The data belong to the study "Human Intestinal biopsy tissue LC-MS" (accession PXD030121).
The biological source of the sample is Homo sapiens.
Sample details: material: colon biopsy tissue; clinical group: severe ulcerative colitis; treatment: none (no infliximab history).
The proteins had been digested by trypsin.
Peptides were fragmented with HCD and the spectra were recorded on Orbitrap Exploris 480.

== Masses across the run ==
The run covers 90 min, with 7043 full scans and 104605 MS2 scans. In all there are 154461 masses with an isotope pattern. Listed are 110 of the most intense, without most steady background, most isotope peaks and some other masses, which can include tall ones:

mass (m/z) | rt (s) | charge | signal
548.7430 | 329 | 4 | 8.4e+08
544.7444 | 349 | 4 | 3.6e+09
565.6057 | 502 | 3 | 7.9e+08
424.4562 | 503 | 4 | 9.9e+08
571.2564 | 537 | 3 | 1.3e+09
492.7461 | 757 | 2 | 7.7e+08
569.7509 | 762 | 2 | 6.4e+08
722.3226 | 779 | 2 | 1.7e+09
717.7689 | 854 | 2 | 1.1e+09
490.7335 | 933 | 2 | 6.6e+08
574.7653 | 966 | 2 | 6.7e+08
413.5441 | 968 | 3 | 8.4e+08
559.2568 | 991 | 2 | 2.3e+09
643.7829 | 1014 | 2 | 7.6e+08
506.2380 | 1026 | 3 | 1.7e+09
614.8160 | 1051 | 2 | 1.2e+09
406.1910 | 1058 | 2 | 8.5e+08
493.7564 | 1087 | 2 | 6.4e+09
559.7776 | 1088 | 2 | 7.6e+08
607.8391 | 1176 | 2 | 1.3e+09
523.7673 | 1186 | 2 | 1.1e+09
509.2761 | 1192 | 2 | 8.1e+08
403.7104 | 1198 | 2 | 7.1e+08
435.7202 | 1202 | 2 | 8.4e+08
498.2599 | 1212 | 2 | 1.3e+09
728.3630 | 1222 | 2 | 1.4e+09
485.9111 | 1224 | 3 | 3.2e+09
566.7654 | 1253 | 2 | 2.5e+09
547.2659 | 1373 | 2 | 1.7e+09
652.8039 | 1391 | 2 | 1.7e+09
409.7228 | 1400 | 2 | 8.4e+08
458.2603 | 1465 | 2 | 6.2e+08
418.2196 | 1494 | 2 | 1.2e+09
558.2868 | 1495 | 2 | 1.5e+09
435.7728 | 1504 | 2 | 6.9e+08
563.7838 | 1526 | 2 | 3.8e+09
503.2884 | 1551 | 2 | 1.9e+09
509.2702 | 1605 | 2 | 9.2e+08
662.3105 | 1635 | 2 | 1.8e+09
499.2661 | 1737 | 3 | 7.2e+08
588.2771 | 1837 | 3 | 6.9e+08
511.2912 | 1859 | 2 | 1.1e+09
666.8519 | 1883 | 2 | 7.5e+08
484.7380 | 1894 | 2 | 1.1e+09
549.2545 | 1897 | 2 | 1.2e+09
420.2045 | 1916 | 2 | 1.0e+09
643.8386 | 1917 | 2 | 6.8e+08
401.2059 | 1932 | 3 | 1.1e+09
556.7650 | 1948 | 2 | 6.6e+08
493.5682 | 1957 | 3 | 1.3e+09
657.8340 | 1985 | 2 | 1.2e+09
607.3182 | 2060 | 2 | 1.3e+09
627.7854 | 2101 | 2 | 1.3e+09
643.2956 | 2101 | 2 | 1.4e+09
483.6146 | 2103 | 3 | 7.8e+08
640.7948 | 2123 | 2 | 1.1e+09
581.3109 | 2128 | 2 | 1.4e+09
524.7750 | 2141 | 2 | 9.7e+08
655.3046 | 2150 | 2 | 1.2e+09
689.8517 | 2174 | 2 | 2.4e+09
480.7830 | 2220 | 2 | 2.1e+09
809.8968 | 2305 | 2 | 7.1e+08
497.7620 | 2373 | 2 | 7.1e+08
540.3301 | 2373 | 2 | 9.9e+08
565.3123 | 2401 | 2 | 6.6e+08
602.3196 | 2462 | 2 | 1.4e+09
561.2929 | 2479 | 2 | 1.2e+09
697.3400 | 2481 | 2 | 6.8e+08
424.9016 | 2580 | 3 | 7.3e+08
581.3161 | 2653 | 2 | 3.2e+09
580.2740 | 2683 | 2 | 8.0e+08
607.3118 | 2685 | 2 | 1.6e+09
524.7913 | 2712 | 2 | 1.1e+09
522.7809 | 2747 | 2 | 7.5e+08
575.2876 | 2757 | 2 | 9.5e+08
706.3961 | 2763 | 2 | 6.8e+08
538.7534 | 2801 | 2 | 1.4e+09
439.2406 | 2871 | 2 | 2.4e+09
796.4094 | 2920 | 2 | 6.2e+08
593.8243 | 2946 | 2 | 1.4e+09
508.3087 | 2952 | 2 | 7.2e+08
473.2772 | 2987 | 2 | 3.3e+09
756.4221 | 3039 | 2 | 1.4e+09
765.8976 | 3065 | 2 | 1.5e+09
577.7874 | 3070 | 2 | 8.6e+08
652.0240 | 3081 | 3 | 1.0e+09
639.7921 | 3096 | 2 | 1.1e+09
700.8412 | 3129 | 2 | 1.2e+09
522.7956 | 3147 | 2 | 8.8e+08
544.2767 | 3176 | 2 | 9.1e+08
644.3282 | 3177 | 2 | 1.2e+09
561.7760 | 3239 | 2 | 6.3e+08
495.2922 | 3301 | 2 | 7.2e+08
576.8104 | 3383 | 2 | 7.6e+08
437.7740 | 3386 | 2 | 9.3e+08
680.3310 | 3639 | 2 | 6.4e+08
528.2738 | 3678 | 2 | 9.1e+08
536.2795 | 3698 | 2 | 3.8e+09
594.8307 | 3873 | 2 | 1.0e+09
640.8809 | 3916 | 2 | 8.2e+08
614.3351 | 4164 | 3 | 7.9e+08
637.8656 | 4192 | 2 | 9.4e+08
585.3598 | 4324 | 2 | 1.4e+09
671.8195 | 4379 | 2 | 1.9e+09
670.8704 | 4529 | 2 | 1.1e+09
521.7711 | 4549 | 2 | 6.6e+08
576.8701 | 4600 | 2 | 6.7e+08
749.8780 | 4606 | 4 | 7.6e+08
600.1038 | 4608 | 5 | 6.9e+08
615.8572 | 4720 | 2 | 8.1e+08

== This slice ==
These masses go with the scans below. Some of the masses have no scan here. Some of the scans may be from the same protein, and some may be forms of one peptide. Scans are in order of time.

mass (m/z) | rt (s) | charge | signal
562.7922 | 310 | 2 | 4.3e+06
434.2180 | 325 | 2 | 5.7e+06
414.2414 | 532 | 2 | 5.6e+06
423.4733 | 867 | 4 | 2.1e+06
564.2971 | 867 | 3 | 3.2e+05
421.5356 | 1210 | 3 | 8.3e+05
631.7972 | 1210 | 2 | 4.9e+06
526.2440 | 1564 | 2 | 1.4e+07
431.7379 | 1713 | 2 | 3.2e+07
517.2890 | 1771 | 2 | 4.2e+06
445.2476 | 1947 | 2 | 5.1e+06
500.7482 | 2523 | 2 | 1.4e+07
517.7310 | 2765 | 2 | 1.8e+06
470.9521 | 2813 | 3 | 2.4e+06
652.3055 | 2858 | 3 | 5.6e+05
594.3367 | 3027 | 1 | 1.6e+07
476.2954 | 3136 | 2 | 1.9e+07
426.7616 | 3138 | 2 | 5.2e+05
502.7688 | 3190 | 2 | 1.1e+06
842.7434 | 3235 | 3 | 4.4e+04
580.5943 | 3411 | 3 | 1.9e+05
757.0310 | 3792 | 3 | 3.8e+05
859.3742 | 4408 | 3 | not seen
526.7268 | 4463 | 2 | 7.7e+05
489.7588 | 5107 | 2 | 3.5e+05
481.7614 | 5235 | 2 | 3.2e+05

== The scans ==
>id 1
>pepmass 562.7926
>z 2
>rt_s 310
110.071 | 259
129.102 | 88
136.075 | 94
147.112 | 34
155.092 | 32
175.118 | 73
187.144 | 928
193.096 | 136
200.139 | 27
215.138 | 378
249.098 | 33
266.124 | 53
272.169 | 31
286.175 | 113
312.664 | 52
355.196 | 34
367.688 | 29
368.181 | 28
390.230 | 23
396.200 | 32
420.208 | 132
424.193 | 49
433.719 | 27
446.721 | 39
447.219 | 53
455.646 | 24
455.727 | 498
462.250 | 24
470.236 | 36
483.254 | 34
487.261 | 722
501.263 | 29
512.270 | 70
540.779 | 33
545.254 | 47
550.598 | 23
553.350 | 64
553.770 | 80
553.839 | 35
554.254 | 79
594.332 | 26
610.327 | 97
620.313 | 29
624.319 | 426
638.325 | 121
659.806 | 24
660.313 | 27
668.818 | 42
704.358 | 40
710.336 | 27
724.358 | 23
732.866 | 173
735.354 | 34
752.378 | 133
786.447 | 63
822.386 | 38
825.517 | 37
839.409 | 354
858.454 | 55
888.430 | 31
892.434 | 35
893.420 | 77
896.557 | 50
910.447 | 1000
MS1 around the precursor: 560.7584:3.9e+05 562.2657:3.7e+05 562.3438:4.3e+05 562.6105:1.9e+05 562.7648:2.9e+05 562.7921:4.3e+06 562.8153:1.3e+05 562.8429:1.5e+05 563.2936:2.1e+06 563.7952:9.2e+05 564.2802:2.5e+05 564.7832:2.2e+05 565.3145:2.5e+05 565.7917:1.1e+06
Annotation:
175.118,y1+
487.261,y4+
624.319,y5+
312.664,y5++
752.378,y6+
839.409,y7+
420.208,y7++
910.447,y8+
455.727,y8++
512.270,y9++
215.138,b2+
286.175,b3+
501.263,b5+
638.325,b6+
470.236,y4-NH3+
735.354,y6-NH3+
367.688,y6-H2O++
368.181,y6-NH3++
822.386,y7-NH3+
892.434,y8-H2O+
893.420,y8-NH3+
446.721,y8-H2O++
447.219,y8-NH3++
355.196,b4-H2O+
483.254,b5-H2O+
620.313,b6-H2O+
187.144,a2+
610.327,a6+
266.124,internal QH
424.193,internal ASQH
110.071,immonium H
Assignment: TIASQHPNTR
Certainty: 99%
Other contenders: none close

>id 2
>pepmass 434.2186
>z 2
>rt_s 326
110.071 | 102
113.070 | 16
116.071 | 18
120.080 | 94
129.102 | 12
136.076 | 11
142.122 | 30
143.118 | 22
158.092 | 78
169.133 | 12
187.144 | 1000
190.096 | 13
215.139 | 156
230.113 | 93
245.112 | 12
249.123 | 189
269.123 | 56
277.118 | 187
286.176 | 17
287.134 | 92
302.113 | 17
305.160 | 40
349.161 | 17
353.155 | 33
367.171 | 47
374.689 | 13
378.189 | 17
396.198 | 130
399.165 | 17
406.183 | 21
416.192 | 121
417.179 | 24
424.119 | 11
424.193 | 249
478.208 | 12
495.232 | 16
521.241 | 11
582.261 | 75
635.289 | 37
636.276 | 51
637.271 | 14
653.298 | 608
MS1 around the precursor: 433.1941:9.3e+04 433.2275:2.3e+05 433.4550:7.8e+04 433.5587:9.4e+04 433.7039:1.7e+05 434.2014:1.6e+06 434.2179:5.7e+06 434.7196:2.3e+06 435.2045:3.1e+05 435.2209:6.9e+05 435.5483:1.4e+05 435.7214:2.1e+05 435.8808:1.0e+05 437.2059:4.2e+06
Compared with scan 1, the neutral mass is about 257.15 Da lighter. Shared peaks include that scan's b2+ and b3+. Shifted by that mass: that scan's y4+ to 230.113 (y2+ here), y5+ to 367.171 (y3+ here), y6+ to 495.232 (y4+ here), y7+ to 582.261 (y5+ here), y8+ to 653.298 (y6+ here).
Annotation:
230.113,y2+
367.171,y3+
495.232,y4+
582.261,y5+
653.298,y6+
215.139,b2+
286.176,b3+
349.161,y3-H2O+
478.208,y4-NH3+
635.289,y6-H2O+
636.276,y6-NH3+
374.689,y7-H2O++
187.144,a2+
269.123,internal ASQ-H2O
287.134,internal ASQ
353.155,internal SQH
424.193,internal ASQH
110.071,immonium H
Assignment: TIASQHPN
Certainty: 99%
Other contenders: none close

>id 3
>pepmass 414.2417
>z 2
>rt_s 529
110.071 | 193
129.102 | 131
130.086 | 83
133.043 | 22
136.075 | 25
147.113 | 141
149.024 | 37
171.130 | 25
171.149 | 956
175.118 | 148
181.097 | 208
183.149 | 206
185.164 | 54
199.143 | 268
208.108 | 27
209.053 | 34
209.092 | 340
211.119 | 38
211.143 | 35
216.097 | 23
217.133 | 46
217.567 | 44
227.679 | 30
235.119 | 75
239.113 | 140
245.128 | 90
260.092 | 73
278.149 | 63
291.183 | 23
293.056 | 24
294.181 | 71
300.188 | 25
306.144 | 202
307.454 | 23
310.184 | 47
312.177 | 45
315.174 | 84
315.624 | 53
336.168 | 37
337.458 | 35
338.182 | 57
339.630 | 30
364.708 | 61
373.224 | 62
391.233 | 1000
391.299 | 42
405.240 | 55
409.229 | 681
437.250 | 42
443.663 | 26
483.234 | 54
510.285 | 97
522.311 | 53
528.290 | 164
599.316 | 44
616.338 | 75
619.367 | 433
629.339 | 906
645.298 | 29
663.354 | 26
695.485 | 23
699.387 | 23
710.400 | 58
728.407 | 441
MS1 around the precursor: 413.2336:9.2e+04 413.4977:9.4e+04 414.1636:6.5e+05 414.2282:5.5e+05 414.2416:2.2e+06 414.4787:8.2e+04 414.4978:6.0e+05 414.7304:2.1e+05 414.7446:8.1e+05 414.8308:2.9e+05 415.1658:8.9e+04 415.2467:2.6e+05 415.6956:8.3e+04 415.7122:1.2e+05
Annotation:
147.113,y1+
294.181,y2+
391.233,y3+
528.290,y4+
629.339,y5+
315.174,y5++
728.407,y6+
364.708,y6++
199.143,b2+
300.188,b3+
437.250,b4+
129.102,y1-H2O+
130.086,y1-NH3+
373.224,y3-H2O+
710.400,y6-H2O+
663.354,b6-H2O+
171.149,a2+
405.240,precursor-H2O++
211.119,internal TH-CO
217.133,internal PF-CO
235.119,internal HP
239.113,internal TH
245.128,internal PF
336.168,internal THP
338.182,internal VTH
483.234,internal THPF
110.071,immonium H
Assignment: VVTHPFK
Certainty: 99%
Other contenders: none close

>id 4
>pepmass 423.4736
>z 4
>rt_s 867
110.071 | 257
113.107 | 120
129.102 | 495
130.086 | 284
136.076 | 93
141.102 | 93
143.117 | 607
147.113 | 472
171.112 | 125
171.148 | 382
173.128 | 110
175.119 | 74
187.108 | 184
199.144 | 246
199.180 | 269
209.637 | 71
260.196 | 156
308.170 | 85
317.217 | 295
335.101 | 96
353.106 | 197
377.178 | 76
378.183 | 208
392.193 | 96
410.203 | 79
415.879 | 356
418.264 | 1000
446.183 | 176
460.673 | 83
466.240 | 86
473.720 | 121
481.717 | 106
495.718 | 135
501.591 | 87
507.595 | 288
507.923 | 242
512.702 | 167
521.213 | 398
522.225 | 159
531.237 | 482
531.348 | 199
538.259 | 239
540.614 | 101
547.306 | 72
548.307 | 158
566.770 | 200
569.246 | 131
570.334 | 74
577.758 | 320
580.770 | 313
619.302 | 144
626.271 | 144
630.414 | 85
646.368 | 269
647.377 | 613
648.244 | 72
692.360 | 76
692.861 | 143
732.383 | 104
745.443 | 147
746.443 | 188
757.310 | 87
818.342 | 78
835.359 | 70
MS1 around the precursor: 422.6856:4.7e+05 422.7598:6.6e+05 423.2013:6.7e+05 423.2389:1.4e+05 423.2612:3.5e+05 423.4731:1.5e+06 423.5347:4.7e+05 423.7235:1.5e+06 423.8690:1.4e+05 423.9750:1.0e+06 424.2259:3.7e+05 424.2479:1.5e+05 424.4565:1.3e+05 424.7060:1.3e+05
Annotation:
147.113,y1+
260.196,y2+
317.217,y3+
418.264,y4+
209.637,y4++
531.348,y5+
630.414,y6+
745.443,y7+
692.360,y12++
507.595,y13+++
540.614,y14+++
171.112,b2+
308.170,b3+
818.342,b7+
473.720,b8++
531.237,b9++
580.770,b10++
129.102,y1-H2O+
130.086,y1-NH3+
522.225,b9-H2O++
143.117,a2+
110.071,immonium H
Assignment: AVHHDEEKDVITGLK
Certainty: 99%
Other contenders: none close

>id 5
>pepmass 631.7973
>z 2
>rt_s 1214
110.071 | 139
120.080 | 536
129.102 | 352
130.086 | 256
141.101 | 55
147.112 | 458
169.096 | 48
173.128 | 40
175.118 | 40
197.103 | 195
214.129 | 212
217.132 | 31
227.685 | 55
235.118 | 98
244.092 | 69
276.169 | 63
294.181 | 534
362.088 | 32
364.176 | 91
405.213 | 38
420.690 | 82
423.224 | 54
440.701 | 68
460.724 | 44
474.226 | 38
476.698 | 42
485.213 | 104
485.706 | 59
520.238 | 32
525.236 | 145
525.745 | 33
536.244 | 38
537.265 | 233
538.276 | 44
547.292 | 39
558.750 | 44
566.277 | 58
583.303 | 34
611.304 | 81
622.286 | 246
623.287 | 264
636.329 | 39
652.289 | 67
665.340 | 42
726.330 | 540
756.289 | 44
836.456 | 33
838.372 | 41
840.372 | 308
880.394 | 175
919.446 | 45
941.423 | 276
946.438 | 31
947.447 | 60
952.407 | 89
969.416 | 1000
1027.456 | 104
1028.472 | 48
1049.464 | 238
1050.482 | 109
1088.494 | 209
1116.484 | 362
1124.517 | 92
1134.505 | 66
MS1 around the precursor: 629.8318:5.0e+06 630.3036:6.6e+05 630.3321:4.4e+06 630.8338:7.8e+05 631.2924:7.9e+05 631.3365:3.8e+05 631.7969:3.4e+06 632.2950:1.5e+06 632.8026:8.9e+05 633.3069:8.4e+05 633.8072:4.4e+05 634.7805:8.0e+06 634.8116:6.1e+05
Annotation:
147.112,y1+
294.181,y2+
423.224,y3+
537.265,y4+
652.289,y5+
838.372,y6+
952.407,y7+
1049.464,y8+
525.236,y8++
214.129,b2+
611.304,b5+
726.330,b6+
840.372,b7+
420.690,b7++
969.416,b8+
485.213,b8++
1116.484,b9+
558.750,b9++
129.102,y1-H2O+
130.086,y1-NH3+
276.169,y2-H2O+
405.213,y3-H2O+
520.238,y4-NH3+
197.103,b2-NH3+
476.698,b8-NH3++
941.423,a8+
1088.494,a9+
623.287,precursor-NH3++
244.092,internal NE
756.289,internal PNWDNE
120.080,immonium F
Assignment: GRPNWDNEFK
Certainty: 99%
Other contenders: none close

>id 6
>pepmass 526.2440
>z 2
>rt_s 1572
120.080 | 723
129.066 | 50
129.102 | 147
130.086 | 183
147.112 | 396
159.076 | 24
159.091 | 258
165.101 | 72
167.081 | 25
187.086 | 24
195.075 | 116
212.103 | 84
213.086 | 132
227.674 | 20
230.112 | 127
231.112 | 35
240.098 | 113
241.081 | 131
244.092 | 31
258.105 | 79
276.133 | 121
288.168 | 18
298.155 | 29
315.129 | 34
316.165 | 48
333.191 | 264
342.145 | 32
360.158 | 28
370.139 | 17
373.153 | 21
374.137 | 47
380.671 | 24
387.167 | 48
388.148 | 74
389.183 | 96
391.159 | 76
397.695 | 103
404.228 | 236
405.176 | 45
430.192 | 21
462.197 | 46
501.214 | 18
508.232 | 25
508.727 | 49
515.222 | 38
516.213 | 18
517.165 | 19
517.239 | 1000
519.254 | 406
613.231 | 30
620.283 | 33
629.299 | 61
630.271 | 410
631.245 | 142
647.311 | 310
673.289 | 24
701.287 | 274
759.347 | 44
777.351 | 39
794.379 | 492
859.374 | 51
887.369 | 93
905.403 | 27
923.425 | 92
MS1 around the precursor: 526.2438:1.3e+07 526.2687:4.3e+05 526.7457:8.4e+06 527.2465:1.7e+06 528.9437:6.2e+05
Annotation:
147.112,y1+
333.191,y2+
404.228,y3+
519.254,y4+
647.311,y5+
794.379,y6+
397.695,y6++
923.425,y7+
258.105,b2+
405.176,b3+
129.102,y1-H2O+
130.086,y1-NH3+
316.165,y2-NH3+
629.299,y5-H2O+
777.351,y6-NH3+
389.183,y6-NH3++
905.403,y7-H2O+
240.098,b2-H2O+
241.081,b2-NH3+
387.167,b3-H2O+
388.148,b3-NH3+
515.222,b4-H2O+
516.213,b4-NH3+
701.287,b6-H2O+
887.369,b7-H2O+
230.112,a2+
517.239,precursor-H2O++
244.092,internal QD
276.133,internal FQ
315.129,internal QDA
373.153,internal DAW
391.159,internal FQD
462.197,internal FQDA
120.080,immonium F
159.091,immonium W
Assignment: QEFQDAWK
Certainty: 99%
Other contenders: none close

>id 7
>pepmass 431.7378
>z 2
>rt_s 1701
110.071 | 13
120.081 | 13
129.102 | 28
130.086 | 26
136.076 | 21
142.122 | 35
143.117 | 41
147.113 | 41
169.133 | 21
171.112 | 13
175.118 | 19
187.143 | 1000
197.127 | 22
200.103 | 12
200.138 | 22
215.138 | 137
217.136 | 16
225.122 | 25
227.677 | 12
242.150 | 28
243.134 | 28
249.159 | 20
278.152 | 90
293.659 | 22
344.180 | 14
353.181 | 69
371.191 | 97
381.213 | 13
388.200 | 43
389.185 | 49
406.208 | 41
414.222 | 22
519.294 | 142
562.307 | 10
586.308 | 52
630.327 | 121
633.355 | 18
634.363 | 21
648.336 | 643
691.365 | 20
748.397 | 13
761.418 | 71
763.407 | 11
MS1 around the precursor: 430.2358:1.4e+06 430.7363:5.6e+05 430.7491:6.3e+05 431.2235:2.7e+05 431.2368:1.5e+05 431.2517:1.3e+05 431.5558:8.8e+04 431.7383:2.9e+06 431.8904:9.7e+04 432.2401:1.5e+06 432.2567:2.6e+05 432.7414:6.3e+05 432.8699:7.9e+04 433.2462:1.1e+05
Annotation:
147.113,y1+
278.152,y2+
406.208,y3+
519.294,y4+
648.336,y5+
761.418,y6+
381.213,y6++
215.138,b2+
344.180,b3+
129.102,y1-H2O+
130.086,y1-NH3+
388.200,y3-H2O+
389.185,y3-NH3+
630.327,y5-H2O+
197.127,b2-H2O+
187.143,a2+
225.122,internal IE-H2O
242.150,internal LQ
243.134,internal IE
353.181,internal ELQ-H2O
371.191,internal ELQ
Assignment: TIELQMK
Certainty: 98%
Other contenders: none close

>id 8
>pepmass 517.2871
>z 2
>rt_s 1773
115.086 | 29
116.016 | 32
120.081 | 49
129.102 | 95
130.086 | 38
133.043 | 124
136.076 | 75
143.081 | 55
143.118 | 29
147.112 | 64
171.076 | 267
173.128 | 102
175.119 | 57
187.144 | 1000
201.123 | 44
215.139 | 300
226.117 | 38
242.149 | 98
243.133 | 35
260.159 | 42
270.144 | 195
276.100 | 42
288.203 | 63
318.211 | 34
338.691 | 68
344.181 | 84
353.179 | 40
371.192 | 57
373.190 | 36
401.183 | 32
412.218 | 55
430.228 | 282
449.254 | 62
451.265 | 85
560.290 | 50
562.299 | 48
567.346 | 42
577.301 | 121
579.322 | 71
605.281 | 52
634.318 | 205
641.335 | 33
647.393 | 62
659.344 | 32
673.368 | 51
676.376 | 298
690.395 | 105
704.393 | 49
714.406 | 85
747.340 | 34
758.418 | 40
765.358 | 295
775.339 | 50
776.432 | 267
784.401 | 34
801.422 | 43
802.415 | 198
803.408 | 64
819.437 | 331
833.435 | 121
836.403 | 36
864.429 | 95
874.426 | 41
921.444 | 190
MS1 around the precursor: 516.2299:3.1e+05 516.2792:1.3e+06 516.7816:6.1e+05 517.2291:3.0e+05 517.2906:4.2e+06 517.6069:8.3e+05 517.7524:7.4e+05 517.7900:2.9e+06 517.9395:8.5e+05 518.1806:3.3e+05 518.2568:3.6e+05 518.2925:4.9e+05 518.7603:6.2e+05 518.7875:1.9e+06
Compared with scan 7, this peptide measures about 171.10 Da heavier. Recurring here: scan 7's b2+, b3+ and y1+. Moved by the same mass: that scan's y2+ to 449.254 (y3+ here), y4+ to 690.395 (y5+ here), y5+ to 819.437 (y6+ here).
Annotation:
147.112,y1+
318.211,y2+
449.254,y3+
690.395,y5+
819.437,y6+
215.139,b2+
344.181,b3+
129.102,y1-H2O+
130.086,y1-NH3+
560.290,y4-NH3+
673.368,y5-NH3+
801.422,y6-H2O+
802.415,y6-NH3+
187.144,a2+
353.179,internal ELQ-H2O
371.192,internal ELQ
373.190,internal LQM
Assignment: TIELQMK[Carbamyl]K
Certainty: 90%
Other contenders: none close

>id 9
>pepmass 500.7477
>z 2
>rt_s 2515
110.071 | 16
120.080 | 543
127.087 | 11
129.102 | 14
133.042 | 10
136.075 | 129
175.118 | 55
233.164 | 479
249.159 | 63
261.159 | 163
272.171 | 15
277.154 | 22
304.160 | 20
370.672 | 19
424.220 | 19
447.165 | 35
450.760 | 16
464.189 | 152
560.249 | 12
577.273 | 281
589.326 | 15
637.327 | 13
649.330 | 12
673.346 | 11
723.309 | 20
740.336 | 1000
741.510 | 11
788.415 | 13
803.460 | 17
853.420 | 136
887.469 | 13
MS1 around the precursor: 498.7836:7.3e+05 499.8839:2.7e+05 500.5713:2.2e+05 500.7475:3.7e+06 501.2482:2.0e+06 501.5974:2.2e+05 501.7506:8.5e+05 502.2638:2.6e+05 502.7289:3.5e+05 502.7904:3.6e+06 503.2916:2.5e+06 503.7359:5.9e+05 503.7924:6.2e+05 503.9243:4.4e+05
Annotation:
175.118,y1+
304.160,y2+
464.189,y3+
577.273,y4+
740.336,y5+
370.672,y5++
853.420,y6+
261.159,b2+
424.220,b3+
447.165,y3-NH3+
560.249,y4-NH3+
723.309,y5-NH3+
233.164,a2+
249.159,internal LY-CO
277.154,internal LY
120.080,immonium F
133.042,immonium C(cam)
136.075,immonium Y
Assignment: FLYLC[Carbamidomethyl]ER
Certainty: 99%
Other contenders: none close

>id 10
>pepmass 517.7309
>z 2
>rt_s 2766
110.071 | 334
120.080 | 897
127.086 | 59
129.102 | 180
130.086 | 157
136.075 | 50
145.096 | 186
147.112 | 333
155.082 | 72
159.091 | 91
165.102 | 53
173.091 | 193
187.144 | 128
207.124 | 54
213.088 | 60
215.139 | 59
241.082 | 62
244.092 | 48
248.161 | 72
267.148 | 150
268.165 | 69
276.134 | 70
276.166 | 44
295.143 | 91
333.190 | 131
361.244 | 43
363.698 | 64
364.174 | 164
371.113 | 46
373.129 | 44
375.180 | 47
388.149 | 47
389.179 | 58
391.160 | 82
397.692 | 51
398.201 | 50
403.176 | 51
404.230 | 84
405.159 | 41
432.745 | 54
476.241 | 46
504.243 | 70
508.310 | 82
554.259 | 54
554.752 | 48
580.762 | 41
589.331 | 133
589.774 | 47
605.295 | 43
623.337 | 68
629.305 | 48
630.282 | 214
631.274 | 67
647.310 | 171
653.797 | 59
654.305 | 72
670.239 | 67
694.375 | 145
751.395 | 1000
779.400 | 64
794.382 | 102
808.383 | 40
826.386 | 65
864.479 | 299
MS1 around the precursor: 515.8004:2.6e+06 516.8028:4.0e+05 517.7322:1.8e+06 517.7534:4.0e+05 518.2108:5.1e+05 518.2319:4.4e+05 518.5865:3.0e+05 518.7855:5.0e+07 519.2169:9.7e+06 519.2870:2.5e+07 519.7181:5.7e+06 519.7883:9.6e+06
Against scan 6, the neutral mass is about 17.03 Da lighter. The peaks in common include that scan's y1+, y2+, y3+, y5+, y6+ and y6++. Moved by the same mass: that scan's b2+ to 241.082, b3+ to 388.149.
Annotation:
147.112,y1+
333.190,y2+
404.230,y3+
647.310,y5+
794.382,y6+
397.692,y6++
241.082,b2+
388.149,b3+
129.102,y1-H2O+
130.086,y1-NH3+
629.305,y5-H2O+
630.282,y5-NH3+
389.179,y6-NH3++
213.088,a2+
391.160,internal FQD
120.080,immonium F
159.091,immonium W
Assignment: [Gln->pyro-Glu]-QEFQDAWK
Certainty: 98%
Other contenders: none close

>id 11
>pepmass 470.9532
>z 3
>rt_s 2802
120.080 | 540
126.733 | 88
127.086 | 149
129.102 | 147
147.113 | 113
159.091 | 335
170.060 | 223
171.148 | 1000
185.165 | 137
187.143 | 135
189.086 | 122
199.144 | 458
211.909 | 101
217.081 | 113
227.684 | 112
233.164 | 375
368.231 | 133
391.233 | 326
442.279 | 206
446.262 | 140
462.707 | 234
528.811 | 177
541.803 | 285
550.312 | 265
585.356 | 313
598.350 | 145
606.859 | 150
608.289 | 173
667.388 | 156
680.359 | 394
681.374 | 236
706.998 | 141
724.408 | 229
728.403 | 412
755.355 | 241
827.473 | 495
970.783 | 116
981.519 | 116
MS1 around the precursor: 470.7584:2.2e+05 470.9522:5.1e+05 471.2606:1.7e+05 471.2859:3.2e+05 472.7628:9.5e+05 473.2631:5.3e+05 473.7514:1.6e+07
Relative to scan 3, this peptide measures about 583.37 Da heavier. Shared peaks include scan 3's b2+, y1+, y3+ and y6+. Shifted by that mass, divided by the ion's charge: scan 3's y5++ to 606.859 (y10++ here).
Annotation:
147.113,y1+
391.233,y3+
728.403,y6+
827.473,y7+
550.312,y9++
606.859,y10++
199.144,b2+
442.279,b8++
129.102,y1-H2O+
541.803,y9-NH3++
598.350,y10-NH3++
171.148,a2+
120.080,immonium F
Assignment: VVITK[Carbamyl]VVTHPFK
Certainty: 85%
Other contenders: none close

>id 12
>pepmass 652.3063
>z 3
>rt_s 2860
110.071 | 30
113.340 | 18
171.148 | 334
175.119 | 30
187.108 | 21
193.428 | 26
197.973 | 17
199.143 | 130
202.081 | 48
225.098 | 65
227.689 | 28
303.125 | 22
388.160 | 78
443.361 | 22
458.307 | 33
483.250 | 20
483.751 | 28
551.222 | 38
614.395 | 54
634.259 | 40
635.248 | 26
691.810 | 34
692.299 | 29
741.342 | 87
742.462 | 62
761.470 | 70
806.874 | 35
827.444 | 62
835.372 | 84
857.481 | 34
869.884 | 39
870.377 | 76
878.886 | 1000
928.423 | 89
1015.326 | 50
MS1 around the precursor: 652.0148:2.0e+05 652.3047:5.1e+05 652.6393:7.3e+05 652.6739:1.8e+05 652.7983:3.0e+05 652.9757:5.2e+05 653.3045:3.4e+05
Annotation:
175.119,y1+
458.307,y4+
614.395,y6+
742.462,y7+
857.481,y8+
691.810,y12++
741.342,y13++
835.372,y15++
878.886,y16++
928.423,y17++
199.143,b2+
869.884,y16-H2O++
870.377,y16-NH3++
171.148,a2+
187.108,internal VS
Assignment: VVSGMVNC[Carbamidomethyl]NDDQGVLLGR with a sodium ion in place of a proton (+21.982 Da) (unlocalised)
Certainty: 90%
Other contenders: none close

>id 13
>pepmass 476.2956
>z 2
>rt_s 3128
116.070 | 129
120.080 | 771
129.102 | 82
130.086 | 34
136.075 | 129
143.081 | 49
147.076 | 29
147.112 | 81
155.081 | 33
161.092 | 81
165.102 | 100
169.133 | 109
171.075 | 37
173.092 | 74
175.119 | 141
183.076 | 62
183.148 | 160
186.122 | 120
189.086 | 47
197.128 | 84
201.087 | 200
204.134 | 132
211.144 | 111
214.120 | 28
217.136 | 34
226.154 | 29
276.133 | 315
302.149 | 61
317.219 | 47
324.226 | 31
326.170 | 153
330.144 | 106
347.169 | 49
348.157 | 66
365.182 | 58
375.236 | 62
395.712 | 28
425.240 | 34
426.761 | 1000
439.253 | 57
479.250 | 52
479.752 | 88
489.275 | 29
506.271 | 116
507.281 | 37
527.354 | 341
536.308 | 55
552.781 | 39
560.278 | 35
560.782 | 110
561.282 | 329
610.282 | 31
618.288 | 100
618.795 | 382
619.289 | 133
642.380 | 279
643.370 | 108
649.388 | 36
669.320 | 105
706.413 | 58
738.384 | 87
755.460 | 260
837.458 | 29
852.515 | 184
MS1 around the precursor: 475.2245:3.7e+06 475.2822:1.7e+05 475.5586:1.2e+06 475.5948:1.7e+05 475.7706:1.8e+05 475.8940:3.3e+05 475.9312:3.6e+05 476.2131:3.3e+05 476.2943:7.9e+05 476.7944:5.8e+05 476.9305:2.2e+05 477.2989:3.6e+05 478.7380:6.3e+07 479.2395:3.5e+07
Annotation:
147.112,y1+
204.134,y2+
317.219,y3+
527.354,y5+
642.380,y6+
755.460,y7+
852.515,y8+
426.761,y8++
197.128,b2+
425.240,b4+
129.102,y1-H2O+
130.086,y1-NH3+
186.122,y2-H2O+
169.133,a2+
324.226,internal PLI
326.170,internal PLD
439.253,internal LDPL
536.308,internal PLDPL
649.388,internal PLDPLI
Assignment: VPLDPLIGK
Certainty: 99%
Other contenders: none close

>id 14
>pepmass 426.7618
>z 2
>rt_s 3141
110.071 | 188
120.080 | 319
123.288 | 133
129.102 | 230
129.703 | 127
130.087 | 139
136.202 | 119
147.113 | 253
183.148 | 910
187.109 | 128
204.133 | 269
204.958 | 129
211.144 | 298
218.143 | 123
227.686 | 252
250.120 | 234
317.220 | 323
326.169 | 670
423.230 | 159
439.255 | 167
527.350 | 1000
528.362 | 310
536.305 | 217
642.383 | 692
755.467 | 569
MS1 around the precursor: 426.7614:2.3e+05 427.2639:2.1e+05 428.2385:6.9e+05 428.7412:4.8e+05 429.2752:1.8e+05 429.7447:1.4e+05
Compared with scan 13, the neutral mass is about 99.07 Da lighter. The peaks in common include scan 13's y1+, y2+, y3+, y5+, y6+ and y7+. Shifted by that mass: scan 13's b4+ to 326.169 (b3+ here).
Annotation:
147.113,y1+
204.133,y2+
317.220,y3+
527.350,y5+
642.383,y6+
755.467,y7+
211.144,b2+
326.169,b3+
423.230,b4+
536.305,b5+
129.102,y1-H2O+
130.087,y1-NH3+
187.109,y2-NH3+
183.148,a2+
439.255,internal LDPL
Assignment: PLDPLIGK
Certainty: 99%
Other contenders: none close

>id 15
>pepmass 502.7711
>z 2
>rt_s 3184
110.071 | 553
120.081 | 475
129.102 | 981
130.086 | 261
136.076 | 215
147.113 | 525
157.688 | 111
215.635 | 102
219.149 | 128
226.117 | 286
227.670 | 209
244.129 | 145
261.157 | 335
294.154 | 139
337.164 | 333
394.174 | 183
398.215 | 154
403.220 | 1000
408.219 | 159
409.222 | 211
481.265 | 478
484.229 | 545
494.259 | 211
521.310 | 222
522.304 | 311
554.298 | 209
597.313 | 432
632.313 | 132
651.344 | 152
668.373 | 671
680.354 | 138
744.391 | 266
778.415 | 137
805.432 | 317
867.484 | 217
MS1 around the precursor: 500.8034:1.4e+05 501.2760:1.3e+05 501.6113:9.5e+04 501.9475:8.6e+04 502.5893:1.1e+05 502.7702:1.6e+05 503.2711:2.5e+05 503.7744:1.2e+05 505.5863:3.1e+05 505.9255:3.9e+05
Annotation:
147.113,y1+
261.157,y2+
408.219,y3+
521.310,y4+
668.373,y5+
805.432,y6+
403.220,y6++
337.164,b3+
484.229,b4+
597.313,b5+
744.391,b6+
129.102,y1-H2O+
130.086,y1-NH3+
244.129,y2-NH3+
651.344,y5-NH3+
494.259,precursor-NH3++
398.215,internal HFI
110.071,immonium H
120.081,immonium F
Assignment: [Carbamyl]-GVHFIFNK
Certainty: 85%
Other contenders: none close

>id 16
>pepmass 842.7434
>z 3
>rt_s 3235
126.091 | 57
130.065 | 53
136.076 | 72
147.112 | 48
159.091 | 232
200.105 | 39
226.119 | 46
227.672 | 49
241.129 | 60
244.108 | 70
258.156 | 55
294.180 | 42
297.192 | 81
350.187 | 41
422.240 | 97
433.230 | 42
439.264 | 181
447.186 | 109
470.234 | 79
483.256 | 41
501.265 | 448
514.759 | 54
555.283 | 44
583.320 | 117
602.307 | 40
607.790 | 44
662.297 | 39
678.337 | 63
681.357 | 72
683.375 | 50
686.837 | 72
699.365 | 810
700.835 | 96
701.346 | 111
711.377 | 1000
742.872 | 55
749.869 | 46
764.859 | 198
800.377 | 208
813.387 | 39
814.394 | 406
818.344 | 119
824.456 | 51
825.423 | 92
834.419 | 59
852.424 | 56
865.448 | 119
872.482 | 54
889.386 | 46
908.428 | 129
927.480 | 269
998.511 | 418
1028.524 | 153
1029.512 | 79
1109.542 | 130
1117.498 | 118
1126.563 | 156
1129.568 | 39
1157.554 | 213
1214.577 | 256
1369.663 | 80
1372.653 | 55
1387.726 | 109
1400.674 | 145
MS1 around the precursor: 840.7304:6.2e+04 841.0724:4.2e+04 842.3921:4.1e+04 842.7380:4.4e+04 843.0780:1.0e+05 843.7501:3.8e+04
Annotation:
147.112,y1+
501.265,y4+
602.307,y5+
699.365,y6+
350.187,y6++
814.394,y7+
927.480,y8+
998.511,y9+
1126.563,y10+
1369.663,y12+
749.869,y13++
908.428,y16++
258.156,b2+
470.234,b4+
583.320,b5+
711.377,b6+
865.448,b8+
433.230,b8++
1028.524,b9+
514.759,b9++
1157.554,b10+
1214.577,b11+
607.790,b11++
1400.674,b12+
700.835,b12++
764.859,b13++
800.377,b14++
483.256,y4-H2O+
681.357,y6-H2O+
1109.542,y10-NH3+
555.283,y10-NH3++
241.129,b2-NH3+
1129.568,a10+
1372.653,a12+
226.119,internal QP
244.108,internal GW
447.186,internal PGYE
136.076,immonium Y
159.091,immonium W
Assignment: TRPDLQPGYEGWQALDPTPQEK
Certainty: 99%
Other contenders: none close

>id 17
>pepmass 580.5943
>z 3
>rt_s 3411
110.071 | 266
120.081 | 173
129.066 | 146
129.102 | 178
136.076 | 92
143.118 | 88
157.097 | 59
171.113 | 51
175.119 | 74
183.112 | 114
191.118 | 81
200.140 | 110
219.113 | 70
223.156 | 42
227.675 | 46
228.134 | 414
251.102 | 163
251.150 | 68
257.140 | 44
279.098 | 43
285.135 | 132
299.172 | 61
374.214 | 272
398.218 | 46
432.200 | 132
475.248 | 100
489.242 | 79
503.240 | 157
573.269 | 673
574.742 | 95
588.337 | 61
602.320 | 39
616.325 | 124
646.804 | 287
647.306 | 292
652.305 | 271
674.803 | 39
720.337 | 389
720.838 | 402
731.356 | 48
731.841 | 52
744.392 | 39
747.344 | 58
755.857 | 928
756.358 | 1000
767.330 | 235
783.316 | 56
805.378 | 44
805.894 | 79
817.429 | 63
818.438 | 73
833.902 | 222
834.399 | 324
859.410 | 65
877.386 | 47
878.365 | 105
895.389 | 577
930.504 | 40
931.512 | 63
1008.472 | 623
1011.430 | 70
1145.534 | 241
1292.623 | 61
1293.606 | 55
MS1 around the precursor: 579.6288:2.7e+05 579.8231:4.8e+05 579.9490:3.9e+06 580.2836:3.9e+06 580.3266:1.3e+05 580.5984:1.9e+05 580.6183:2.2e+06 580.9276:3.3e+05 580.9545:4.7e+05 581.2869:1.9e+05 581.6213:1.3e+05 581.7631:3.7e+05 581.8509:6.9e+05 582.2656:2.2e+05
Annotation:
175.119,y1+
783.316,y6+
1011.430,y8+
574.742,y9++
674.803,y11++
731.356,y12++
279.098,b2+
1145.534,b10+
573.269,b10++
251.102,a2+
110.071,immonium H
136.076,immonium Y
Assignment: DYLSLHDISTEMC[Carbamidomethyl]R
Certainty: 98%
Other contenders: none close
Further peaks fit a co-eluting peptide: AGVAFFHLQDYDQAR/3 at m/z 579.95, with b2+ 129.066, b3+ 228.134, b4+ 299.172, y3+ 374.214, y4+ 489.242, y5+ 652.305, y6+ 767.330, y7+ 895.389, y8+ 1008.472

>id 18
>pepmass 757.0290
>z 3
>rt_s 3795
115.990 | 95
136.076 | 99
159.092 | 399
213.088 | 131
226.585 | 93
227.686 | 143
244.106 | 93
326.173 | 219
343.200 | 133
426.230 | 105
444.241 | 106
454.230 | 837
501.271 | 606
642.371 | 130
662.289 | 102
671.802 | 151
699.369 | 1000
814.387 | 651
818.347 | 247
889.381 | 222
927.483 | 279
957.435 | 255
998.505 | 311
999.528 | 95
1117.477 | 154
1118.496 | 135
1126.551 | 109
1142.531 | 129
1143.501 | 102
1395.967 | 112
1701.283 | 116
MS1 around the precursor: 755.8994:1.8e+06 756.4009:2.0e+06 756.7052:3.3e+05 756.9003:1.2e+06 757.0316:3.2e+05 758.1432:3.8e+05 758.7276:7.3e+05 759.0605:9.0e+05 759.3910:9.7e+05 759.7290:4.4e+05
Against scan 16, this peptide measures about 257.14 Da lighter. The peaks in common include scan 16's y4+, y6+, y7+, y8+ and y9+. Moved by the same mass: that scan's b4+ to 213.088 (b2+ here), b5+ to 326.173 (b3+ here), b6+ to 454.230 (b4+ here), b11+ to 957.435 (b9+ here).
Annotation:
501.271,y4+
699.369,y6+
814.387,y7+
927.483,y8+
998.505,y9+
213.088,b2+
326.173,b3+
454.230,b4+
957.435,b9+
1143.501,b10+
136.076,immonium Y
159.092,immonium W
Assignment: PDLQPGYEGWQALDPTPQEK
Certainty: 99%
Other contenders: none close

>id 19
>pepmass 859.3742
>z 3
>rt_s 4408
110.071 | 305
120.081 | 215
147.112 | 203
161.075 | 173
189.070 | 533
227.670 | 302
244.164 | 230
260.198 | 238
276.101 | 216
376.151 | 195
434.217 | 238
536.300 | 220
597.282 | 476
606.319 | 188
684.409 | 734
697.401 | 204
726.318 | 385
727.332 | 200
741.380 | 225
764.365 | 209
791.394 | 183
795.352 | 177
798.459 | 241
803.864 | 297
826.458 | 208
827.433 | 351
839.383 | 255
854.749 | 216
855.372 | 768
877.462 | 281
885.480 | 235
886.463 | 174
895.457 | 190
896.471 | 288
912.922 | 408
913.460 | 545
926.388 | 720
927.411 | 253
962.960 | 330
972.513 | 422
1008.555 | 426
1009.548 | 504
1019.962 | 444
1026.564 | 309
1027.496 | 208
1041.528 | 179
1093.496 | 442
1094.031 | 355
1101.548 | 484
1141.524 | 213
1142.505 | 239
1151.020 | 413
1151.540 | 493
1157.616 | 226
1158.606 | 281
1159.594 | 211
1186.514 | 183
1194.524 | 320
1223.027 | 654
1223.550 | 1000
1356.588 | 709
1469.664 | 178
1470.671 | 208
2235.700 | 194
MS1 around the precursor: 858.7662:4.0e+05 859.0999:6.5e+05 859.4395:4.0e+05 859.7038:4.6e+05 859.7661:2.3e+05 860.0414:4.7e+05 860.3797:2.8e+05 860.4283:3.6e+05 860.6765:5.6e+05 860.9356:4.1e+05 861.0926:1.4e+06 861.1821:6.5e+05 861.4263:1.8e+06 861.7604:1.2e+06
Annotation:
434.217,y3+
597.282,y4+
726.318,y5+
855.372,y6+
926.388,y7+
1356.588,y11+
1469.664,y12+
803.864,y13++
839.383,y14++
912.922,y15++
1019.962,y17++
1093.496,y18++
1151.020,y19++
1194.524,y20++
1223.027,y21++
189.070,b2+
276.101,b3+
795.352,y13-NH3++
1142.505,y19-NH3++
161.075,a2+
110.071,immonium H
120.081,immonium F
1470.671,y12+ M+1
Assignment: MGSDFDVFAHITNNTAEEYVC[Carbamidomethyl]R
Certainty: 99%
Other contenders: none close

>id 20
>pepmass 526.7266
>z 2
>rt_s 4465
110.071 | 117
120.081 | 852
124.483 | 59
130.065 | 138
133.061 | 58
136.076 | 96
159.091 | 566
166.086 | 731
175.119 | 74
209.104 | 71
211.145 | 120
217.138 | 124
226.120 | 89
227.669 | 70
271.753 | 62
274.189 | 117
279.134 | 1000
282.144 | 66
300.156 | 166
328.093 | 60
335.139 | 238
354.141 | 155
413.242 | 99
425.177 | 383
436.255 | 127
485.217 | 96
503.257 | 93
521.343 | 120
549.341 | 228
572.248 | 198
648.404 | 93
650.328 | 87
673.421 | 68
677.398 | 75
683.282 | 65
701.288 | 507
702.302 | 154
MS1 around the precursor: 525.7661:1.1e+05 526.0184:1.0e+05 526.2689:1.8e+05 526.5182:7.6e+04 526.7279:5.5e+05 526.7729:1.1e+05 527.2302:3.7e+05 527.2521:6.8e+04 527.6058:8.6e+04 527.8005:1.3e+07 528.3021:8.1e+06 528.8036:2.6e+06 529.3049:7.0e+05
Annotation:
166.086,y1+
354.141,b3+
425.177,b4+
572.248,b5+
701.288,b6+
683.282,b6-H2O+
209.104,internal HA
485.217,internal HAFE
110.071,immonium H
120.081,immonium F
159.091,immonium W
Assignment: DTHAFEWF
Certainty: 98%
Other contenders: none close

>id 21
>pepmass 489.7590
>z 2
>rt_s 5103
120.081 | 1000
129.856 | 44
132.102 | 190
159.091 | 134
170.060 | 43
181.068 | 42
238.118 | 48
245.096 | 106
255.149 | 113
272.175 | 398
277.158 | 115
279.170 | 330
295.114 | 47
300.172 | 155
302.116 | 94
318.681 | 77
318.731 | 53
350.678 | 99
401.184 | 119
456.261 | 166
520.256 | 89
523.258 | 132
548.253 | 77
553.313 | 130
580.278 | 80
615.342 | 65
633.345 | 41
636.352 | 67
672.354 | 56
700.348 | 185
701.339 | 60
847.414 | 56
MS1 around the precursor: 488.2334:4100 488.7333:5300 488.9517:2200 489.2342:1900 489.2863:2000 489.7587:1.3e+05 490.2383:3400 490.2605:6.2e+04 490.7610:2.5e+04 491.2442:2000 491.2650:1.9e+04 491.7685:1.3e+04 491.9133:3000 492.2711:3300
Annotation:
132.102,y1+
279.170,y2+
523.258,y4+
580.278,y5+
300.172,b2+
456.261,b4+
553.313,b5+
700.348,b6+
847.414,b7+
636.352,b6-CH4SO+
272.175,a2+
672.354,a6+
245.096,internal PM[Oxidation]
302.116,internal GPM[Oxidation]
401.184,internal VGPM[Oxidation]
120.081,immonium F
159.091,immonium W
Assignment: WIVGPM[Oxidation]FL
Certainty: 90%
Other contenders: WIVGP[Oxidation]MFL [10%]
The site of the modification is ambiguous.

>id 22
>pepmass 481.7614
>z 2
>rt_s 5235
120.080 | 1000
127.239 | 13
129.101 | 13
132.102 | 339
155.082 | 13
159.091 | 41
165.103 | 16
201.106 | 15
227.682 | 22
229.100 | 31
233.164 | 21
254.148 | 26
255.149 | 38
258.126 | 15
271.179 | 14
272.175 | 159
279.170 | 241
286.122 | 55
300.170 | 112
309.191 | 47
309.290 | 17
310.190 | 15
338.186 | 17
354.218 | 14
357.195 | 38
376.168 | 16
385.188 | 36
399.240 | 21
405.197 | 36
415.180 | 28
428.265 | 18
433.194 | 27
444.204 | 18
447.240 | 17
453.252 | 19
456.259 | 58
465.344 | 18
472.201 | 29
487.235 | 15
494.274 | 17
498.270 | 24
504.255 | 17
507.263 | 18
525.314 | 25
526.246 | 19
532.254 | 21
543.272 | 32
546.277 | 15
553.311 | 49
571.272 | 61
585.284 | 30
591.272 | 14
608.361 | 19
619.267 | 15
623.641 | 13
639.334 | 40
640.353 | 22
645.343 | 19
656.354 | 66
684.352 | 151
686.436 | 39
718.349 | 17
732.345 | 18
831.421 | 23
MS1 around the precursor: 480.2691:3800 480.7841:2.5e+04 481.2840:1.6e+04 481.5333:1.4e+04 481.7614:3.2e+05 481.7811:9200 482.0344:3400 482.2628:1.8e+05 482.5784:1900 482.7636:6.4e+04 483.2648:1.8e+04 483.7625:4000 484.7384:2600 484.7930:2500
Relative to scan 21, the neutral mass is about 16.00 Da lighter. Recurring here: that scan's b2+, b4+, b5+, y1+ and y2+. Shifted by that mass: that scan's b6+ to 684.352, b7+ to 831.421, y4+ to 507.263.
Annotation:
132.102,y1+
279.170,y2+
507.263,y4+
300.170,b2+
399.240,b3+
456.259,b4+
553.311,b5+
684.352,b6+
831.421,b7+
272.175,a2+
428.265,a4+
525.314,a5+
656.354,a6+
155.082,internal GP
201.106,internal PM-CO
229.100,internal PM
254.148,internal VGP
286.122,internal GPM
376.168,internal PMF
385.188,internal VGPM
120.080,immonium F
159.091,immonium W
Assignment: WIVGPMFL
Certainty: 95%
Other contenders: none close

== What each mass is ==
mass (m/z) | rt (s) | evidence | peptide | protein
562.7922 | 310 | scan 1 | TIASQHPNTR | CYBB
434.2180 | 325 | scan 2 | TIASQHPN | CYBB
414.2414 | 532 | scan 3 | VVTHPFK | CYBB
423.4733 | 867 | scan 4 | AVHHDEEKDVITGLK | CYBB
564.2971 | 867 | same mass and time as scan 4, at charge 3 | AVHHDEEKDVITGLK | CYBB
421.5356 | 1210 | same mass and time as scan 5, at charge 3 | GRPNWDNEFK | CYBB
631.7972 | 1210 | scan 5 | GRPNWDNEFK | CYBB
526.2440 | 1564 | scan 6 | QEFQDAWK | CYBB
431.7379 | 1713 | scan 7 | TIELQMK | CYBB (or a close relative)
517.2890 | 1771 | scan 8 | TIELQMK[Carbamyl]K | CYBB
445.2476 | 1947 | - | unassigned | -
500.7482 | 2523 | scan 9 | FLYLC[Carbamidomethyl]ER | CYBB
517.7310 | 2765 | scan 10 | [Gln->pyro-Glu]-QEFQDAWK | CYBB
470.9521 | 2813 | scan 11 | VVITK[Carbamyl]VVTHPFK | CYBB
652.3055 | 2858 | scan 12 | VVSGMVNC[Carbamidomethyl]NDDQGVLLGR plus a sodium ion in place of a proton (+21.982 Da), site not determined | TGM2
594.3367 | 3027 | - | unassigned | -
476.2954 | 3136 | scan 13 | VPLDPLIGK | NUBP1
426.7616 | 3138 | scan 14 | PLDPLIGK | NUBP1
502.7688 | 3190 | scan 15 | [Carbamyl]-GVHFIFNK | CYBB
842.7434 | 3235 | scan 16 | TRPDLQPGYEGWQALDPTPQEK | TGM2
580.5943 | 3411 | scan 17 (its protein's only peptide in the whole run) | DYLSLHDISTEMC[Carbamidomethyl]R | RFFL (rests on one peptide)
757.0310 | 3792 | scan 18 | PDLQPGYEGWQALDPTPQEK | TGM2
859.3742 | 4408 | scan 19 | MGSDFDVFAHITNNTAEEYVC[Carbamidomethyl]R | TGM2
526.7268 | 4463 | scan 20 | DTHAFEWF | CYBB
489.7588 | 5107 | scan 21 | WIVGPM[Oxidation]FL (site uncertain) | CYBB
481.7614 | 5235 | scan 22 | WIVGPMFL | CYBB

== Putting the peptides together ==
- Scans 1, 2, 3, 4, 5, 6, 7, 8, 9, 10, 11, 15, 20, 21 and 22: 13 peptides of NADPH oxidase 2 (CYBB, P04839). These scans cover residues 272-284, 295-314, 374-381, 447-454, 492-506, 512-531 and 560-567 of its 570 residues. 1 of the peptides could also come from a close relative.
- Scans 12, 16, 18 and 19: 4 peptides of Protein-glutamine gamma-glutamyltransferase 2 (TGM2, P21980). These scans cover residues 223-240, 343-364 and 485-506 of its 687 residues.
- Scans 13 and 14: 2 peptides of Cytosolic Fe-S cluster assembly factor NUBP1 (NUBP1, P53384). These scans cover residues 267-275 of its 320 residues.